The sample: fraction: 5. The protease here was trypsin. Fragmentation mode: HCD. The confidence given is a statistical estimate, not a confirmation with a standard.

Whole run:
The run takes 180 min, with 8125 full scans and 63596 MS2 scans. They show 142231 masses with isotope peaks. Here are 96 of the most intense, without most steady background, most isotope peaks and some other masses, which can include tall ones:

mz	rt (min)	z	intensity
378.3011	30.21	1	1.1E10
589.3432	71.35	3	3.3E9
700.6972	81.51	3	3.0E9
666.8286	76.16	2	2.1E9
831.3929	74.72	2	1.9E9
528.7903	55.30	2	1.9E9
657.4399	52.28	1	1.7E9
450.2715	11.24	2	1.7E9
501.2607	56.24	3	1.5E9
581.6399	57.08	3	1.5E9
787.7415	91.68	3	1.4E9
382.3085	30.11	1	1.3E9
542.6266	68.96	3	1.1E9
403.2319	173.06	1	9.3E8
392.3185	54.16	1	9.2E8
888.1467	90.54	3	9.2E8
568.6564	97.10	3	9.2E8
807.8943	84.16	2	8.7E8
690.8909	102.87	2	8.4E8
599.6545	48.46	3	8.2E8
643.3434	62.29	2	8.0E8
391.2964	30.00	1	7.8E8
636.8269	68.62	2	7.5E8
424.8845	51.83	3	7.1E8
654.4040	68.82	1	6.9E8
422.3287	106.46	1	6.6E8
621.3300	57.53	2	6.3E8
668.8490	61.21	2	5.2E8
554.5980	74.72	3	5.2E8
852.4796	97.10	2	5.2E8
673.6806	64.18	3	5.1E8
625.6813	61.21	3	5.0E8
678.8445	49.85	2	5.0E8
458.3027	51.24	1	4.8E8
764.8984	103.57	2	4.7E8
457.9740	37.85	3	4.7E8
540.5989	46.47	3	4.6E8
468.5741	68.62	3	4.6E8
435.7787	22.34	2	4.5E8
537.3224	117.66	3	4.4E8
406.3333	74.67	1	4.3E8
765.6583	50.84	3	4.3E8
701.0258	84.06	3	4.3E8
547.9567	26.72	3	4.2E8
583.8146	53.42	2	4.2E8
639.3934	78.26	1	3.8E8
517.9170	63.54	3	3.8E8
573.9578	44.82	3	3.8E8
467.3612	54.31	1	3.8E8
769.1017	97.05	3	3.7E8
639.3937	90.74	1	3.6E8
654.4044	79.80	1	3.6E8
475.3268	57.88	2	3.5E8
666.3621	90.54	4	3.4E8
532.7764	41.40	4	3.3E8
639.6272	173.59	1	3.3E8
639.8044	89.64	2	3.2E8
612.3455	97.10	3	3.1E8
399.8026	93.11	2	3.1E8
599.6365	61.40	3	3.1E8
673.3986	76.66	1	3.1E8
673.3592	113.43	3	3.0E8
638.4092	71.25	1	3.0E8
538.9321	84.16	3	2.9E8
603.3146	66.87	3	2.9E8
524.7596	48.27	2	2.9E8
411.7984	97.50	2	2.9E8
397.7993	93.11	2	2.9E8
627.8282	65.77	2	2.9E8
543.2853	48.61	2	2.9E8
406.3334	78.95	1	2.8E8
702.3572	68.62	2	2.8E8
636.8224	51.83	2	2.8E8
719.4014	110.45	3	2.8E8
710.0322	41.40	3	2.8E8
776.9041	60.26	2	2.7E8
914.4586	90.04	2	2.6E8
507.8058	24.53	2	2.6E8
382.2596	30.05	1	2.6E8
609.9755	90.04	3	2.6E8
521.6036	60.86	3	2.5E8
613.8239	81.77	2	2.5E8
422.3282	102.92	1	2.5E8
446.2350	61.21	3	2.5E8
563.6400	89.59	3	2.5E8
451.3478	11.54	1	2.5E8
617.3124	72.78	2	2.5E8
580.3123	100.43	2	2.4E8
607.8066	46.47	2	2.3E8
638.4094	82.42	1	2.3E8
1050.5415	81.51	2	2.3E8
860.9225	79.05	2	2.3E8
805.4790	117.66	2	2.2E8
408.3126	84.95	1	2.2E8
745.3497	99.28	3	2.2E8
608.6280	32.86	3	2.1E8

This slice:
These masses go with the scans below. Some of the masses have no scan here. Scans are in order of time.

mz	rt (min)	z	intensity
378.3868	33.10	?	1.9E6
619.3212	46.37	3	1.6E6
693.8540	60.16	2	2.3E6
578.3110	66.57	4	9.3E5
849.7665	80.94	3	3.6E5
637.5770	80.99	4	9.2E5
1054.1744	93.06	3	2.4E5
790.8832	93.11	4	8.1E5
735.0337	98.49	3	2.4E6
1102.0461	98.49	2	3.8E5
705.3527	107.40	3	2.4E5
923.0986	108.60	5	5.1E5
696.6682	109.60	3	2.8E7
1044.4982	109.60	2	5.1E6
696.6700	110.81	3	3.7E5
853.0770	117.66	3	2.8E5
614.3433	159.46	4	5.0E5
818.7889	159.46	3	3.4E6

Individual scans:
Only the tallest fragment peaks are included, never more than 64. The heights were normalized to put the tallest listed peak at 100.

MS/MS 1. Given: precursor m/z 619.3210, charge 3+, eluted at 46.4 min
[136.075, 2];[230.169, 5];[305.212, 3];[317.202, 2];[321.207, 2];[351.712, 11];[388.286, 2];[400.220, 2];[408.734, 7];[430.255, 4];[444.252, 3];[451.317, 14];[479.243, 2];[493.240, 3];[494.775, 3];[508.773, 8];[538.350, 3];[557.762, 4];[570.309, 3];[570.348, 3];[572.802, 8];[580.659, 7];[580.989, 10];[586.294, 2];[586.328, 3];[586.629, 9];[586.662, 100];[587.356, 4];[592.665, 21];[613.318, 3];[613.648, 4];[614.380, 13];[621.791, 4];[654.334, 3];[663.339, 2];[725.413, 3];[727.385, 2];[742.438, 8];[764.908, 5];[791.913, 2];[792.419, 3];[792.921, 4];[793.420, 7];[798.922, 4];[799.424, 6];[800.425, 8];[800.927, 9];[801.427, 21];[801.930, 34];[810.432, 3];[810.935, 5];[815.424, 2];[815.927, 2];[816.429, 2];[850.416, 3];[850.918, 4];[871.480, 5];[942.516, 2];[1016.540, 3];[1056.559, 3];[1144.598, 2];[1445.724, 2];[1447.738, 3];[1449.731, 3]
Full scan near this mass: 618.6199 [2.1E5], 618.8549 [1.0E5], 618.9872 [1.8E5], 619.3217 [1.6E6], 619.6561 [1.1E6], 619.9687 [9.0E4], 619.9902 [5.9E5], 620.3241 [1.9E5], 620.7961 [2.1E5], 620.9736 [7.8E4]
Labelled peaks: y_1 +K(+304.21) 451.317, y_2 +Y 614.380, y_3 +Q 742.438, y_4 +E 871.480, y_5 +A 942.516, y_6 +N 1056.559, b_3²⁺ +(+304.21)-RTA 317.202, b_6²⁺ +S(+79.97)NA 493.240, b_7²⁺ +E 557.762, b_8²⁺ +Q 621.791, y_3-NH3 725.413, b_4-H3PO4²⁺ 351.712, b_5-H3PO4²⁺ 408.734, b_6-H3PO4²⁺ 444.252, b_7-H3PO4 1016.540, b_7-H3PO4²⁺ 508.773, b_8-H3PO4 1144.598, b_8-H3PO4²⁺ 572.802, b_9-H3PO4²⁺ 654.334, precursor-H3PO4³⁺ 586.662, precursor-H2O³⁺ 613.318, precursor-NH3³⁺ 613.648, imm(Y) 136.075, intact tag 305.212
Ranked matches: {"(+304.21)-RTAS(+79.97)NAEQYK(+304.21)": "strong"}

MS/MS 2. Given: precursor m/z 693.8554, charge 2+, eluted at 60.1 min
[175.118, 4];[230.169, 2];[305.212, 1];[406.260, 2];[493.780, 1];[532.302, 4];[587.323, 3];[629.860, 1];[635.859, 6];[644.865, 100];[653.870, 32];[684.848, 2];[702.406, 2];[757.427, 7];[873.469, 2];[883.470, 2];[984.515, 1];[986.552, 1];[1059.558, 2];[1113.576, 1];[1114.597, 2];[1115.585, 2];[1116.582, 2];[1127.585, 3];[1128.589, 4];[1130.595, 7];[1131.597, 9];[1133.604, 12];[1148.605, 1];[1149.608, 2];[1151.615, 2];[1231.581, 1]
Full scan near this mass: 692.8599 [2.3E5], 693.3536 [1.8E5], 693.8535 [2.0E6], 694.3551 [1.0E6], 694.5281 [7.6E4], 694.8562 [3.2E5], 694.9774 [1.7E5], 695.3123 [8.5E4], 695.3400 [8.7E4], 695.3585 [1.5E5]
Labelled peaks: y_1 +R 175.118, b_6-H3PO4 873.469, b_7-H3PO4 986.552, b_9-H3PO4 1114.597, precursor-H3PO4²⁺ 644.865, precursor-H2O²⁺ 684.848, intact tag 305.212
Ranked matches: {"(+304.21)-S(+79.97)SGQLNLAGR": "weak", "(+304.21)-SS(+79.97)GQLNLAGR": "very weak"}

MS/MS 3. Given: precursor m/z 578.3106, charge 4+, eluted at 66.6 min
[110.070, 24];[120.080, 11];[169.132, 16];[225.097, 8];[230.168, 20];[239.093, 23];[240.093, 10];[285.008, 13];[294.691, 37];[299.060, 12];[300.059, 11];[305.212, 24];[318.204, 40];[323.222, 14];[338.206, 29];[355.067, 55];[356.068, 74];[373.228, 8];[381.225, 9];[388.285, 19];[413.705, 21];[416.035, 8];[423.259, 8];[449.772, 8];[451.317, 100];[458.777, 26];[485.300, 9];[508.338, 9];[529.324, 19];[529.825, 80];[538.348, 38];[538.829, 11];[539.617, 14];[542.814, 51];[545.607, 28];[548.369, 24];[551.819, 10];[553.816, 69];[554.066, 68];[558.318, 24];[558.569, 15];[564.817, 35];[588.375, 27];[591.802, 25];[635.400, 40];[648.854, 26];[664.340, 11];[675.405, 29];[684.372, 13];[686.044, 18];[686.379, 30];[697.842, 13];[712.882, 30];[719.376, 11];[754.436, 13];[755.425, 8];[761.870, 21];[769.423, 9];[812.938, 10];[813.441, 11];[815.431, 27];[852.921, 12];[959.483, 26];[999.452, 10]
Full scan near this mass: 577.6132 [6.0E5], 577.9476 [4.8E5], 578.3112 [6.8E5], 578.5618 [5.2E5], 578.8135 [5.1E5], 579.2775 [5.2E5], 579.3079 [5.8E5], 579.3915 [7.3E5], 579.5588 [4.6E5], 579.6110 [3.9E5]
Labelled peaks: y_1 +K(+304.21) 451.317, y_2 +H 588.375, y_2²⁺ 294.691, y_3 +S 675.405, y_3²⁺ 338.206, y_5²⁺ +GL 423.259, y_6²⁺ +A 458.777, y_8²⁺ +PD 564.817, b_4²⁺ 591.802, b_6²⁺ +PD 697.842, b_8²⁺ +AG 761.870, y_6-H2O²⁺ 449.772, b_3-H3PO4²⁺ 485.300, b_4-H3PO4²⁺ 542.814, b_6-H3PO4²⁺ 648.854, b_7-H3PO4²⁺ 684.372, b_8-H3PO4²⁺ 712.882, b_9-H3PO4²⁺ 769.423, b_10-H3PO4²⁺ 812.938, b_10-H2O²⁺ 852.921, precursor-H3PO4⁴⁺ 553.816, imm(H) 110.070, intact tag 305.212, precursor-H3PO4⁴⁺ 13C 554.066, b_10-H3PO4²⁺ 13C 813.441
Ranked matches: {"(+304.21)-K(+304.21)YS(+79.97)DPDAGLSHK(+304.21)": "very strong"}

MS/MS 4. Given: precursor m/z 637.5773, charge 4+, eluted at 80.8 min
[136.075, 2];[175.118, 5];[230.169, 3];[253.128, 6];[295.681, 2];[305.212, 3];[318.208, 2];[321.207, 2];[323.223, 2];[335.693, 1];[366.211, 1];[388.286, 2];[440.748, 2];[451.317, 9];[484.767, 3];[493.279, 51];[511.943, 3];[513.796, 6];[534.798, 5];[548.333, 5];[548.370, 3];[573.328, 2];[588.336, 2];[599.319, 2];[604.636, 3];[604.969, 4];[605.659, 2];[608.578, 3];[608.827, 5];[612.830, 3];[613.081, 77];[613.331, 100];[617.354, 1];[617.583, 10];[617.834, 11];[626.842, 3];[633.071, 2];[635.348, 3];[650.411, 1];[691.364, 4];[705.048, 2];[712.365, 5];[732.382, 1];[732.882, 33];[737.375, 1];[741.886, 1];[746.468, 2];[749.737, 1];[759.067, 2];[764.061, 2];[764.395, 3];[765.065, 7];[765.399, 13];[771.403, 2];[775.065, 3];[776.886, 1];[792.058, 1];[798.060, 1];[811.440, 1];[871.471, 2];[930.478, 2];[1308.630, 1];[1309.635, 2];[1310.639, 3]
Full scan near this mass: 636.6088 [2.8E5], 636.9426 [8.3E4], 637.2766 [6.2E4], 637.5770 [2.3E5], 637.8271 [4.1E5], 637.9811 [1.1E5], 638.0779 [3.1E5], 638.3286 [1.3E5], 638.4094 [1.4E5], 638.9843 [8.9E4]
Labelled peaks: y_1 +R 175.118, y_5 635.348, y_8²⁺ +PPR 493.279, b_2²⁺ +(+304.21)-ER 295.681, b_6²⁺ 513.796, b_8²⁺ +PE 626.842, b_9²⁺ +E 691.364, b_16³⁺ 737.375, y_7-NH3 871.471, y_8-NH3²⁺ 484.767, y_9-H3PO4²⁺ 534.798, y_10-H3PO4²⁺ 599.319, y_12-H3PO4²⁺ 712.365, y_13-H3PO4²⁺ 776.886, y_16-H3PO4²⁺ 930.478, b_2-NH3 573.328, b_3-NH3²⁺ 335.693, b_8-H2O²⁺ 617.834, b_10-H3PO4²⁺ 732.882, precursor-H3PO4⁴⁺ 613.081, precursor-H2O⁴⁺ 633.071, imm(Y) 136.075, intact tag 305.212, precursor-H3PO4⁴⁺ 13C 613.331
Ranked matches: {"(+304.21)-ERPPIEPEET(+79.97)PPRPSLYR": "very strong"}

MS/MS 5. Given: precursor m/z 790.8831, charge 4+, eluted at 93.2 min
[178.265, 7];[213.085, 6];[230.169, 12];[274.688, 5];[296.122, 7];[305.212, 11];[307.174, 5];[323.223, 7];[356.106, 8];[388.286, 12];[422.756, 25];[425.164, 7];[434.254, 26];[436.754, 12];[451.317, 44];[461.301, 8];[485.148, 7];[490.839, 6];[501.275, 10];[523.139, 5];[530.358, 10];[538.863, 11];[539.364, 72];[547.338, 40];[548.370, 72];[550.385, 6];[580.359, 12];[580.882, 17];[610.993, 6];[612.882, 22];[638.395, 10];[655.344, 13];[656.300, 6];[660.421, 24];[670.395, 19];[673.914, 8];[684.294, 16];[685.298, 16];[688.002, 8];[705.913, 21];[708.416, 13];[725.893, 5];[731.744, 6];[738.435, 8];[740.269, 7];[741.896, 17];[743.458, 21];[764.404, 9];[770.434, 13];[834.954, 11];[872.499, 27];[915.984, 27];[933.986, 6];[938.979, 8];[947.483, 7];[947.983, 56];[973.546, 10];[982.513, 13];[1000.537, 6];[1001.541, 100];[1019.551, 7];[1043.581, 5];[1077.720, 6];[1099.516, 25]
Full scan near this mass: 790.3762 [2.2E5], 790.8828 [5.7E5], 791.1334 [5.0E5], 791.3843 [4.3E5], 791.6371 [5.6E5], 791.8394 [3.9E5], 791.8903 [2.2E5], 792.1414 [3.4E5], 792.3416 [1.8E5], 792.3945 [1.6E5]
Labelled peaks: y_1 +K(+304.21) 451.317, y_2 +P 548.370, y_2²⁺ 274.688, y_3²⁺ +K(+304.21) 490.839, y_4 +P 1077.720, y_4²⁺ 539.364, y_5²⁺ +M(+15.99) 612.882, y_6²⁺ +D 670.395, y_7²⁺ +A 705.913, y_8²⁺ +E 770.434, y_9²⁺ +E 834.954, y_12³⁺ +PS(+79.97)E 688.002, b_1 +(+304.21)-E 434.254, b_2 +I 547.338, b_3 +I 660.421, b_6 +T(+79.97)EE 1099.516, y_2-H2O 530.358, y_5-CH4SO²⁺ 580.882, y_6-CH4SO²⁺ 638.395, y_7-CH4SO²⁺ 673.914, y_8-CH4SO²⁺ 738.435, y_11-H3PO4²⁺ 933.986, y_12-H3PO4²⁺ 982.513, b_4-H3PO4 743.458, b_5-H3PO4 872.499, b_6-H3PO4 1001.541, internal-EEPS(+79.97) 523.139, intact tag 305.212
Ranked matches: {"(+304.21)-EIIT(+79.97)EEPS(+79.97)EEEADM(+15.99)PK(+304.21)PK(+304.21)": "very strong"}

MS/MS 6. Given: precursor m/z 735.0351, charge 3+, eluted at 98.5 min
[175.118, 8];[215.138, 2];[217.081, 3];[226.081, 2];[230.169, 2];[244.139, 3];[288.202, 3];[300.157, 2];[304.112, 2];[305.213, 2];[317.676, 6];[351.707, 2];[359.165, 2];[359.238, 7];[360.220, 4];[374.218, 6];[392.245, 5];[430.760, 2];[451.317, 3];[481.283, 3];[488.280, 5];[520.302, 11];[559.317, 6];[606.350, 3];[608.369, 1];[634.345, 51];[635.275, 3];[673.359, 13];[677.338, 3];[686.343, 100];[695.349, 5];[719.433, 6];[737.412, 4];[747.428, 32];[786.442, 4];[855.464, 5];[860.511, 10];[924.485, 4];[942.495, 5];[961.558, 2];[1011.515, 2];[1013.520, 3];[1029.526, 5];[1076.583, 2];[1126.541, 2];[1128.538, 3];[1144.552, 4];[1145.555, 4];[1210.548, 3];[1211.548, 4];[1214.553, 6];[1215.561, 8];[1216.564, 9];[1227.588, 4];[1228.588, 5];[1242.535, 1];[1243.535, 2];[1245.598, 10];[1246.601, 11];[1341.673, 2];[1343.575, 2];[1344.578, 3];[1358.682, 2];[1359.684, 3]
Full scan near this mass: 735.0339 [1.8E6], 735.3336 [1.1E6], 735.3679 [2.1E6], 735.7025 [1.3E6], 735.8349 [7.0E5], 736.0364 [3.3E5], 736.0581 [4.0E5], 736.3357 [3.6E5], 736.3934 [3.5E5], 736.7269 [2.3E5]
Labelled peaks: y_1 +R 175.118, y_2 +I 288.202, y_3 +A 359.238, y_4 +E 488.280, y_5 +A 559.317, y_6 +N 673.359, y_7 +L 786.442, y_11 1242.535, y_12 +T 1343.575, b_1 +(+304.21)-S 392.245, b_2 +Q 520.302, b_3 +N 634.345, b_4 +I 747.428, b_5 +I 860.511, b_6 +T 961.558, b_7 +D 1076.583, y_8-H3PO4 855.464, y_9-H3PO4 942.495, y_10-H3PO4 1029.526, y_11-H3PO4 1144.552, y_12-H3PO4 1245.598, y_13-H3PO4 1358.682, a_3 606.350, a_4 719.433, internal-IT 215.138, internal-TD 217.081, internal-TDS 304.112, intact tag 305.213, y_11-H3PO4 13C 1145.555, y_11 13C 1243.535, y_12-H3PO4 13C 1246.601, y_12 13C 1344.578
Ranked matches: {"(+304.21)-SQNIITDSSS(+79.97)LNAEAIR": "strong", "(+304.21)-SQNIITDSS(+79.97)SLNAEAIR": "very weak"}

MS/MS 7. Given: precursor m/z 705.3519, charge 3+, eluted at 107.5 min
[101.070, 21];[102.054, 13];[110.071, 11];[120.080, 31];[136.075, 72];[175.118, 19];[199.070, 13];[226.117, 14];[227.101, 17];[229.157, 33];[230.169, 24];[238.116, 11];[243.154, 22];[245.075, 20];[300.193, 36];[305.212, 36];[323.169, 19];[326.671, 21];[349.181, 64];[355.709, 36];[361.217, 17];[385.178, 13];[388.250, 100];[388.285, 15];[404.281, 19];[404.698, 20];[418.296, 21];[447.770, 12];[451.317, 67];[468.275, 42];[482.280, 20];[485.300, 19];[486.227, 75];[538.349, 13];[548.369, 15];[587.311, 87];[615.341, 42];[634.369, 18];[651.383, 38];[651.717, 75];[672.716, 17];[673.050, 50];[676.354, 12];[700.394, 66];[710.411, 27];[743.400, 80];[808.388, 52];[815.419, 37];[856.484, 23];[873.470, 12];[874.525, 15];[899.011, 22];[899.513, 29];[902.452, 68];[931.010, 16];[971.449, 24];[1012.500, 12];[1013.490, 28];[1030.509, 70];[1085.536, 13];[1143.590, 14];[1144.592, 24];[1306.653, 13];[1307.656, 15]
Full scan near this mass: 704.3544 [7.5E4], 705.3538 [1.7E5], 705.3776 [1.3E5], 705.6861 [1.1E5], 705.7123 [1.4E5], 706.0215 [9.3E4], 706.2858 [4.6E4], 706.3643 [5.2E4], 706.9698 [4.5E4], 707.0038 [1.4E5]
Labelled peaks: y_1 +R 175.118, y_3 +VS 361.217, y_5 +PE 587.311, y_6 +L 700.394, y_7 +D 815.419, y_8 +S 902.452, y_9 +Q 1030.509, y_10 +L 1143.590, y_11 +Y 1306.653, b_1 +(+304.21)-T(+79.97) 486.227, b_4 +PPQ 808.388, b_5 +Y 971.449, y_9-H2O 1012.500, y_9-NH3 1013.490, b_2-H3PO4 485.300, b_4-H3PO4 710.411, b_5-H3PO4 873.470, internal-PPQ 323.169, imm(Q) 101.070, imm(E) 102.054, imm(Y) 136.075, intact tag 305.212, y_11 13C 1307.656
Ranked matches: {"(+304.21)-T(+79.97)PPQYLQSDLPEVSR": "very strong"}

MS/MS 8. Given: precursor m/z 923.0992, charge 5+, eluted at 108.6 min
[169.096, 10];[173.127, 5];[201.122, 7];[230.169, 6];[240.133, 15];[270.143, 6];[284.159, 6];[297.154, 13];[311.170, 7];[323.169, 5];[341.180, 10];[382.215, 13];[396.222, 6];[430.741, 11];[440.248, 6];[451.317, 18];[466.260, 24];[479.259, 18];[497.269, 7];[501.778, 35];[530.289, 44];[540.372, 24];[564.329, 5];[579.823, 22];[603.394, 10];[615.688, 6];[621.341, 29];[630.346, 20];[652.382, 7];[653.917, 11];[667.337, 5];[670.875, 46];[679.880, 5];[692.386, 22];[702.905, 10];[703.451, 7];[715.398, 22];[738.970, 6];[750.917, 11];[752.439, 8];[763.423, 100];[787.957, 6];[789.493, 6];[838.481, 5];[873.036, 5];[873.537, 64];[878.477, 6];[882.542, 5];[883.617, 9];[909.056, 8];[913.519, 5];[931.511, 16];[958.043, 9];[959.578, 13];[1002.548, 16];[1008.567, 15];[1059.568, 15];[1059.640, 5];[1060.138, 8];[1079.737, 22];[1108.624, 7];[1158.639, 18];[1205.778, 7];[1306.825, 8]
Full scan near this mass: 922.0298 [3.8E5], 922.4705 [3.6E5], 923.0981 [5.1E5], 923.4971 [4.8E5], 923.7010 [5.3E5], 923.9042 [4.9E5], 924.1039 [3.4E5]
Labelled peaks: y_1 +K(+304.21) 451.317, y_2 +K(+304.21) 883.617, y_4 +PV 1079.737, y_4²⁺ 540.372, y_6²⁺ +GS(+79.97) 652.382, y_7²⁺ +T 702.905, y_8²⁺ +V 752.439, y_9²⁺ +A 787.957, y_10²⁺ +T 838.481, y_13²⁺ +APA 958.043, y_14²⁺ +T 1008.567, y_16²⁺ +TV 1108.624, b_3 +(+304.21)-SAT 564.329, b_4 +Q 692.386, b_5 +A 763.423, b_7 +PA 931.511, b_8 +A 1002.548, b_9 +G 1059.568, b_10 +V 1158.639, y_6-H3PO4 1205.778, y_6-H3PO4²⁺ 603.394, y_7-H3PO4 1306.825, y_7-H3PO4²⁺ 653.917, y_8-H3PO4²⁺ 703.451, y_9-H3PO4²⁺ 738.970, y_10-H3PO4²⁺ 789.493, y_12-H3PO4²⁺ 873.537, y_13-H3PO4²⁺ 909.056, y_14-H3PO4²⁺ 959.578, y_16-H3PO4²⁺ 1059.640, internal-AP 169.096, internal-VT-CO 173.127, internal-VT 201.122, internal-APA 240.133, internal-TAP 270.143, internal-QAP 297.154, internal-APAA 311.170, internal-TAPA 341.180, internal-PAAGV 396.222, internal-PATAV 440.248, internal-PAAGVT 497.269, y_16-H3PO4²⁺ 13C 1060.138
Ranked matches: {"(+304.21)-SATQAPAAGVTVAAATTSTM(+15.99)STVTVTAPATAVTGS(+79.97)PVK(+304.21)K(+304.21)": "very strong"}

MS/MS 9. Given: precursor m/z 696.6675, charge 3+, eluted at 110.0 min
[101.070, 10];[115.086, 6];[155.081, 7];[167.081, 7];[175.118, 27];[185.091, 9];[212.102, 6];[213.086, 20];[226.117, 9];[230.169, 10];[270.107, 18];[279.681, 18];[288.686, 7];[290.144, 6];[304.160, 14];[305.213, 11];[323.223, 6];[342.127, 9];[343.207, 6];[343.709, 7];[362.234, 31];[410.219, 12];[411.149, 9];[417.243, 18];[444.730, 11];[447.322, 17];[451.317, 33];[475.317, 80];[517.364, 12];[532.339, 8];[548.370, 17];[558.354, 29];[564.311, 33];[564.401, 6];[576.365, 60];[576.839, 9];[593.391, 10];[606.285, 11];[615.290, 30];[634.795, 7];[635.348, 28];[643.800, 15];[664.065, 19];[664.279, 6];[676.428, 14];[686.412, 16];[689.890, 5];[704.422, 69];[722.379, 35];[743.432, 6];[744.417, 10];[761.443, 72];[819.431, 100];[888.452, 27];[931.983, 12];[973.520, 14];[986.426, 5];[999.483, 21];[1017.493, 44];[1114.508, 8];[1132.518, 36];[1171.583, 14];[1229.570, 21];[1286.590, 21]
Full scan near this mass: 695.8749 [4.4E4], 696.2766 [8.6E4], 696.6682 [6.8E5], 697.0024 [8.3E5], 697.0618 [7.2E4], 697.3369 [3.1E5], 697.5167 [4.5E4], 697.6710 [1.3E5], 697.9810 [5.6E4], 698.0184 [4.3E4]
Labelled peaks: y_1 +R 175.118, y_2 +E 304.160, y_3 +L 417.243, y_4 +F 564.311, y_5 +A 635.348, y_6 +S 722.379, y_7 +P 819.431, y_7²⁺ 410.219, y_8 +S(+79.97) 986.426, y_11²⁺ +PDE 664.279, b_1 +(+304.21)-G 362.234, b_2 +I 475.317, b_3 +T 576.365, b_4 +Q 704.422, b_5 +G 761.443, b_7 +PD 973.520, y_8-H3PO4 888.452, y_8-H3PO4²⁺ 444.730, y_9-H3PO4 1017.493, y_10-H3PO4 1132.518, y_11-H3PO4 1229.570, y_11-H3PO4²⁺ 615.290, y_12-H3PO4 1286.590, y_12-H3PO4²⁺ 643.800, b_3-H2O 558.354, b_4-H2O 686.412, b_5-H2O 743.432, b_5-NH3 744.417, b_9-H3PO4 1171.583, a_2 447.322, a_3 548.370, a_4 676.428, internal-GP 155.081, internal-PS-H2O 167.081, internal-PS 185.091, internal-PD 213.086, internal-GPD 270.107, internal-PDE 342.127, imm(Q) 101.070, intact tag 305.213
Ranked matches: {"(+304.21)-GITQGPDES(+79.97)PSAFLER": "very strong"}

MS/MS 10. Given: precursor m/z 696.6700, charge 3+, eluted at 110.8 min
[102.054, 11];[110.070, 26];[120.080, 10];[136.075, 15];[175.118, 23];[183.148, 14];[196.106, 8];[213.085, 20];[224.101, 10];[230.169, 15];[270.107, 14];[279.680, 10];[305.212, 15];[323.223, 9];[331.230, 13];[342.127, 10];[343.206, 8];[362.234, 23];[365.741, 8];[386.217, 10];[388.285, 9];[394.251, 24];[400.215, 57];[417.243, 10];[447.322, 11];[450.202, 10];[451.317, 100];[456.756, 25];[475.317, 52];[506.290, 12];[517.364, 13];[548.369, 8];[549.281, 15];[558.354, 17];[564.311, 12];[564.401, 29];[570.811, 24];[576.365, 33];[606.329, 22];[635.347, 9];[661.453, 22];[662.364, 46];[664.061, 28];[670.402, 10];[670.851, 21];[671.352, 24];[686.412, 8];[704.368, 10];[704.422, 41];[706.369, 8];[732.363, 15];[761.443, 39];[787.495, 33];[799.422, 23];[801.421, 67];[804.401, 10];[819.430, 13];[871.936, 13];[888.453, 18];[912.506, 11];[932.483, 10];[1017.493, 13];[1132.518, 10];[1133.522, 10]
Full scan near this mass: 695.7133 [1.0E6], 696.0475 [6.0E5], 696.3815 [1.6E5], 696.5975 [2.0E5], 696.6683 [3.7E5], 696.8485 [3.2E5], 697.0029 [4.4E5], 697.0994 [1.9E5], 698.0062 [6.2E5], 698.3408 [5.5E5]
Same precursor as scan 9. A modification may sit on another residue here, which would move the fragments between the two sites. Recurring here: that scan's b_2, b_3, b_4, b_5, y_1, y_3, y_4 and y_5.
Labelled peaks: y_1 +R 175.118, y_3 +LE 417.243, y_4 +F 564.311, y_5 +A 635.347, y_7²⁺ +PS(+79.97) 450.202, b_1 +(+304.21)-G 362.234, b_2 +I 475.317, b_3 +T 576.365, b_4 +Q 704.422, b_5 +G 761.443, y_3-NH3 400.215, y_6-H3PO4 704.368, y_7-H3PO4 801.421, y_8-H3PO4 888.453, y_9-H3PO4 1017.493, y_10-H3PO4 1132.518, b_3-H2O 558.354, b_4-H2O 686.412, a_2 447.322, a_3 548.369, internal-GPD 270.107, internal-PDE 342.127, imm(E) 102.054, imm(F) 120.080, intact tag 305.212, y_10-H3PO4 13C 1133.522
Ranked matches: {"(+304.21)-GITQGPDESPS(+79.97)AFLER": "moderate", "(+304.21)-GITQGPDES(+79.97)PSAFLER": "very weak"}

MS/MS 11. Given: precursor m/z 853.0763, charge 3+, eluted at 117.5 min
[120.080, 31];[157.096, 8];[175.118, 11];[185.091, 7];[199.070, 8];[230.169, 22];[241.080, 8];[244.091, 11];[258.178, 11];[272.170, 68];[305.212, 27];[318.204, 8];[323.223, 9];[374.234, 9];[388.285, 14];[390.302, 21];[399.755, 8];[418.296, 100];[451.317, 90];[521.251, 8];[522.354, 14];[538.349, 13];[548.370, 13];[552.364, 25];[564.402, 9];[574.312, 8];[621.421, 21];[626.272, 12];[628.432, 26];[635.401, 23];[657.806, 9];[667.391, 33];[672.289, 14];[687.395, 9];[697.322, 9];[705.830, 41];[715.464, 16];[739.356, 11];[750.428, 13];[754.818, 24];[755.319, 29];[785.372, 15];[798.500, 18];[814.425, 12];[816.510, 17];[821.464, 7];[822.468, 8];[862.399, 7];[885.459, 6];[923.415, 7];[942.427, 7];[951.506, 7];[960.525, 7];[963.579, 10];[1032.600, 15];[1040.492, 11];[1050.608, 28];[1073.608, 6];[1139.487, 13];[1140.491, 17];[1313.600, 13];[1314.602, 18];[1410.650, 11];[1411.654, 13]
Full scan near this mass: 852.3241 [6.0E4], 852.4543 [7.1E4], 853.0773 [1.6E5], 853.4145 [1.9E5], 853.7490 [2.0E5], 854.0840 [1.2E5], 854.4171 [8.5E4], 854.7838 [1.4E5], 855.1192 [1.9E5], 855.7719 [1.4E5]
Labelled peaks: y_1 +K(+304.21) 451.317, y_2 +T 552.364, y_3 +D 667.391, y_4 +M(+15.99) 814.425, y_5 +A 885.459, b_3 +(+304.21)-S(+79.97)EA 672.289, b_4 +L 785.372, y_4-CH4SO 750.428, y_5-CH4SO 821.464, b_3-H3PO4 574.312, b_4-H3PO4 687.395, b_7-H3PO4 960.525, b_7-H2O 1040.492, b_8-H3PO4 1073.608, intact tag 305.212
Ranked matches: {"(+304.21)-S(+79.97)EALSSVLDQEEAM(+15.99)DTK(+304.21)": "strong"}

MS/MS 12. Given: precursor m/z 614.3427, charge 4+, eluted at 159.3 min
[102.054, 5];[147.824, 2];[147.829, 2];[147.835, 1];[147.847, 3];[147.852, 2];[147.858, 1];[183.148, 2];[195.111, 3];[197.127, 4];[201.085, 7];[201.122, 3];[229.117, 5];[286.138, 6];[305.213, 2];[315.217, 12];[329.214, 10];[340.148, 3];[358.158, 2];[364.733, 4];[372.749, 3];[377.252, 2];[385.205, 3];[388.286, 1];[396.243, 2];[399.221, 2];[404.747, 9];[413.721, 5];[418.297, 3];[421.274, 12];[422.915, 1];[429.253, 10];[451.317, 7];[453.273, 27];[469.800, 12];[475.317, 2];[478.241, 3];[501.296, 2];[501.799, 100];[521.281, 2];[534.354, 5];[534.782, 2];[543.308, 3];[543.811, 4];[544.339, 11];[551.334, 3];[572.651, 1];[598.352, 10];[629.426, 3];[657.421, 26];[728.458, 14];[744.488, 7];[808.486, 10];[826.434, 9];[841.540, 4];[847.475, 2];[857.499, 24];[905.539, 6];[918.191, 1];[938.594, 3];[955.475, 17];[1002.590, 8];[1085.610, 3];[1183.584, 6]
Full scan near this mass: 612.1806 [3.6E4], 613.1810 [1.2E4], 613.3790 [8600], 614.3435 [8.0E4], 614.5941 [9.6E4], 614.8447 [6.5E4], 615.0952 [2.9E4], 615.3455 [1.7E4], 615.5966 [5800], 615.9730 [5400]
Labelled peaks: y_1 +K(+304.21) 451.317, y_2 +M(+15.99) 598.352, y_4 +PI 808.486, y_4²⁺ 404.747, y_5 +P 905.539, y_5²⁺ 453.273, y_6 +P 1002.590, y_6²⁺ 501.799, y_7²⁺ +V 551.334, b_1 +(+304.21)-L 418.297, b_2 +G 475.317, b_5 +S(+79.97)IA 826.434, b_6 +E 955.475, b_8 +ID 1183.584, y_2-CH4SO 534.354, y_4-CH4SO 744.488, y_4-CH4SO²⁺ 372.749, y_5-CH4SO 841.540, y_5-CH4SO²⁺ 421.274, y_6-CH4SO 938.594, y_6-CH4SO²⁺ 469.800, b_3-H3PO4 544.339, b_4-H3PO4 657.421, b_5-H3PO4 728.458, b_6-H3PO4 857.499, b_8-H3PO4 1085.610, internal-PP 195.111, internal-VP 197.127, internal-AE 201.085, internal-ID-CO 201.122, internal-ID 229.117, internal-DLG 286.138, internal-EID-H2O 340.148, internal-EID 358.158, internal-DLGV 385.205, internal-IDLG 399.221, imm(E) 102.054, intact tag 305.213
Ranked matches: {"(+304.21)-LGS(+79.97)IAEIDLGVPPPIM(+15.99)K(+304.21)": "very strong"}

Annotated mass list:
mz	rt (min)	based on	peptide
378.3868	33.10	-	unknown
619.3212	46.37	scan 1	(+304.21)-RTAS(+79.97)NAEQYK(+304.21)
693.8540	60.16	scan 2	(+304.21)-S(+79.97)SGQLNLAGR (uncertain)
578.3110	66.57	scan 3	(+304.21)-K(+304.21)YS(+79.97)DPDAGLSHK(+304.21)
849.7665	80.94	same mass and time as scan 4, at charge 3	(+304.21)-ERPPIEPEET(+79.97)PPRPSLYR
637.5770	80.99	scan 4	(+304.21)-ERPPIEPEET(+79.97)PPRPSLYR
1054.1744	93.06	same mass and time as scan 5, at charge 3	(+304.21)-EIIT(+79.97)EEPS(+79.97)EEEADM(+15.99)PK(+304.21)PK(+304.21)
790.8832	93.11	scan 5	(+304.21)-EIIT(+79.97)EEPS(+79.97)EEEADM(+15.99)PK(+304.21)PK(+304.21)
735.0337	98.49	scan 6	(+304.21)-SQNIITDSSS(+79.97)LNAEAIR (site uncertain)
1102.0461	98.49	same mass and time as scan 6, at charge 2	(+304.21)-SQNIITDSSS(+79.97)LNAEAIR (site uncertain)
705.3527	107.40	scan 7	(+304.21)-T(+79.97)PPQYLQSDLPEVSR
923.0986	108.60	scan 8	(+304.21)-SATQAPAAGVTVAAATTSTM(+15.99)STVTVTAPATAVTGS(+79.97)PVK(+304.21)K(+304.21)
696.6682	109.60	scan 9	(+304.21)-GITQGPDES(+79.97)PSAFLER
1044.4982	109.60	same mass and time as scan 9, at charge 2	(+304.21)-GITQGPDES(+79.97)PSAFLER
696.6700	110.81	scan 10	(+304.21)-GITQGPDESPS(+79.97)AFLER (site uncertain)
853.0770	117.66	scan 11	(+304.21)-S(+79.97)EALSSVLDQEEAM(+15.99)DTK(+304.21)
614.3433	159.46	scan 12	(+304.21)-LGS(+79.97)IAEIDLGVPPPIM(+15.99)K(+304.21)
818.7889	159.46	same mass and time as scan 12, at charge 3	(+304.21)-LGS(+79.97)IAEIDLGVPPPIM(+15.99)K(+304.21)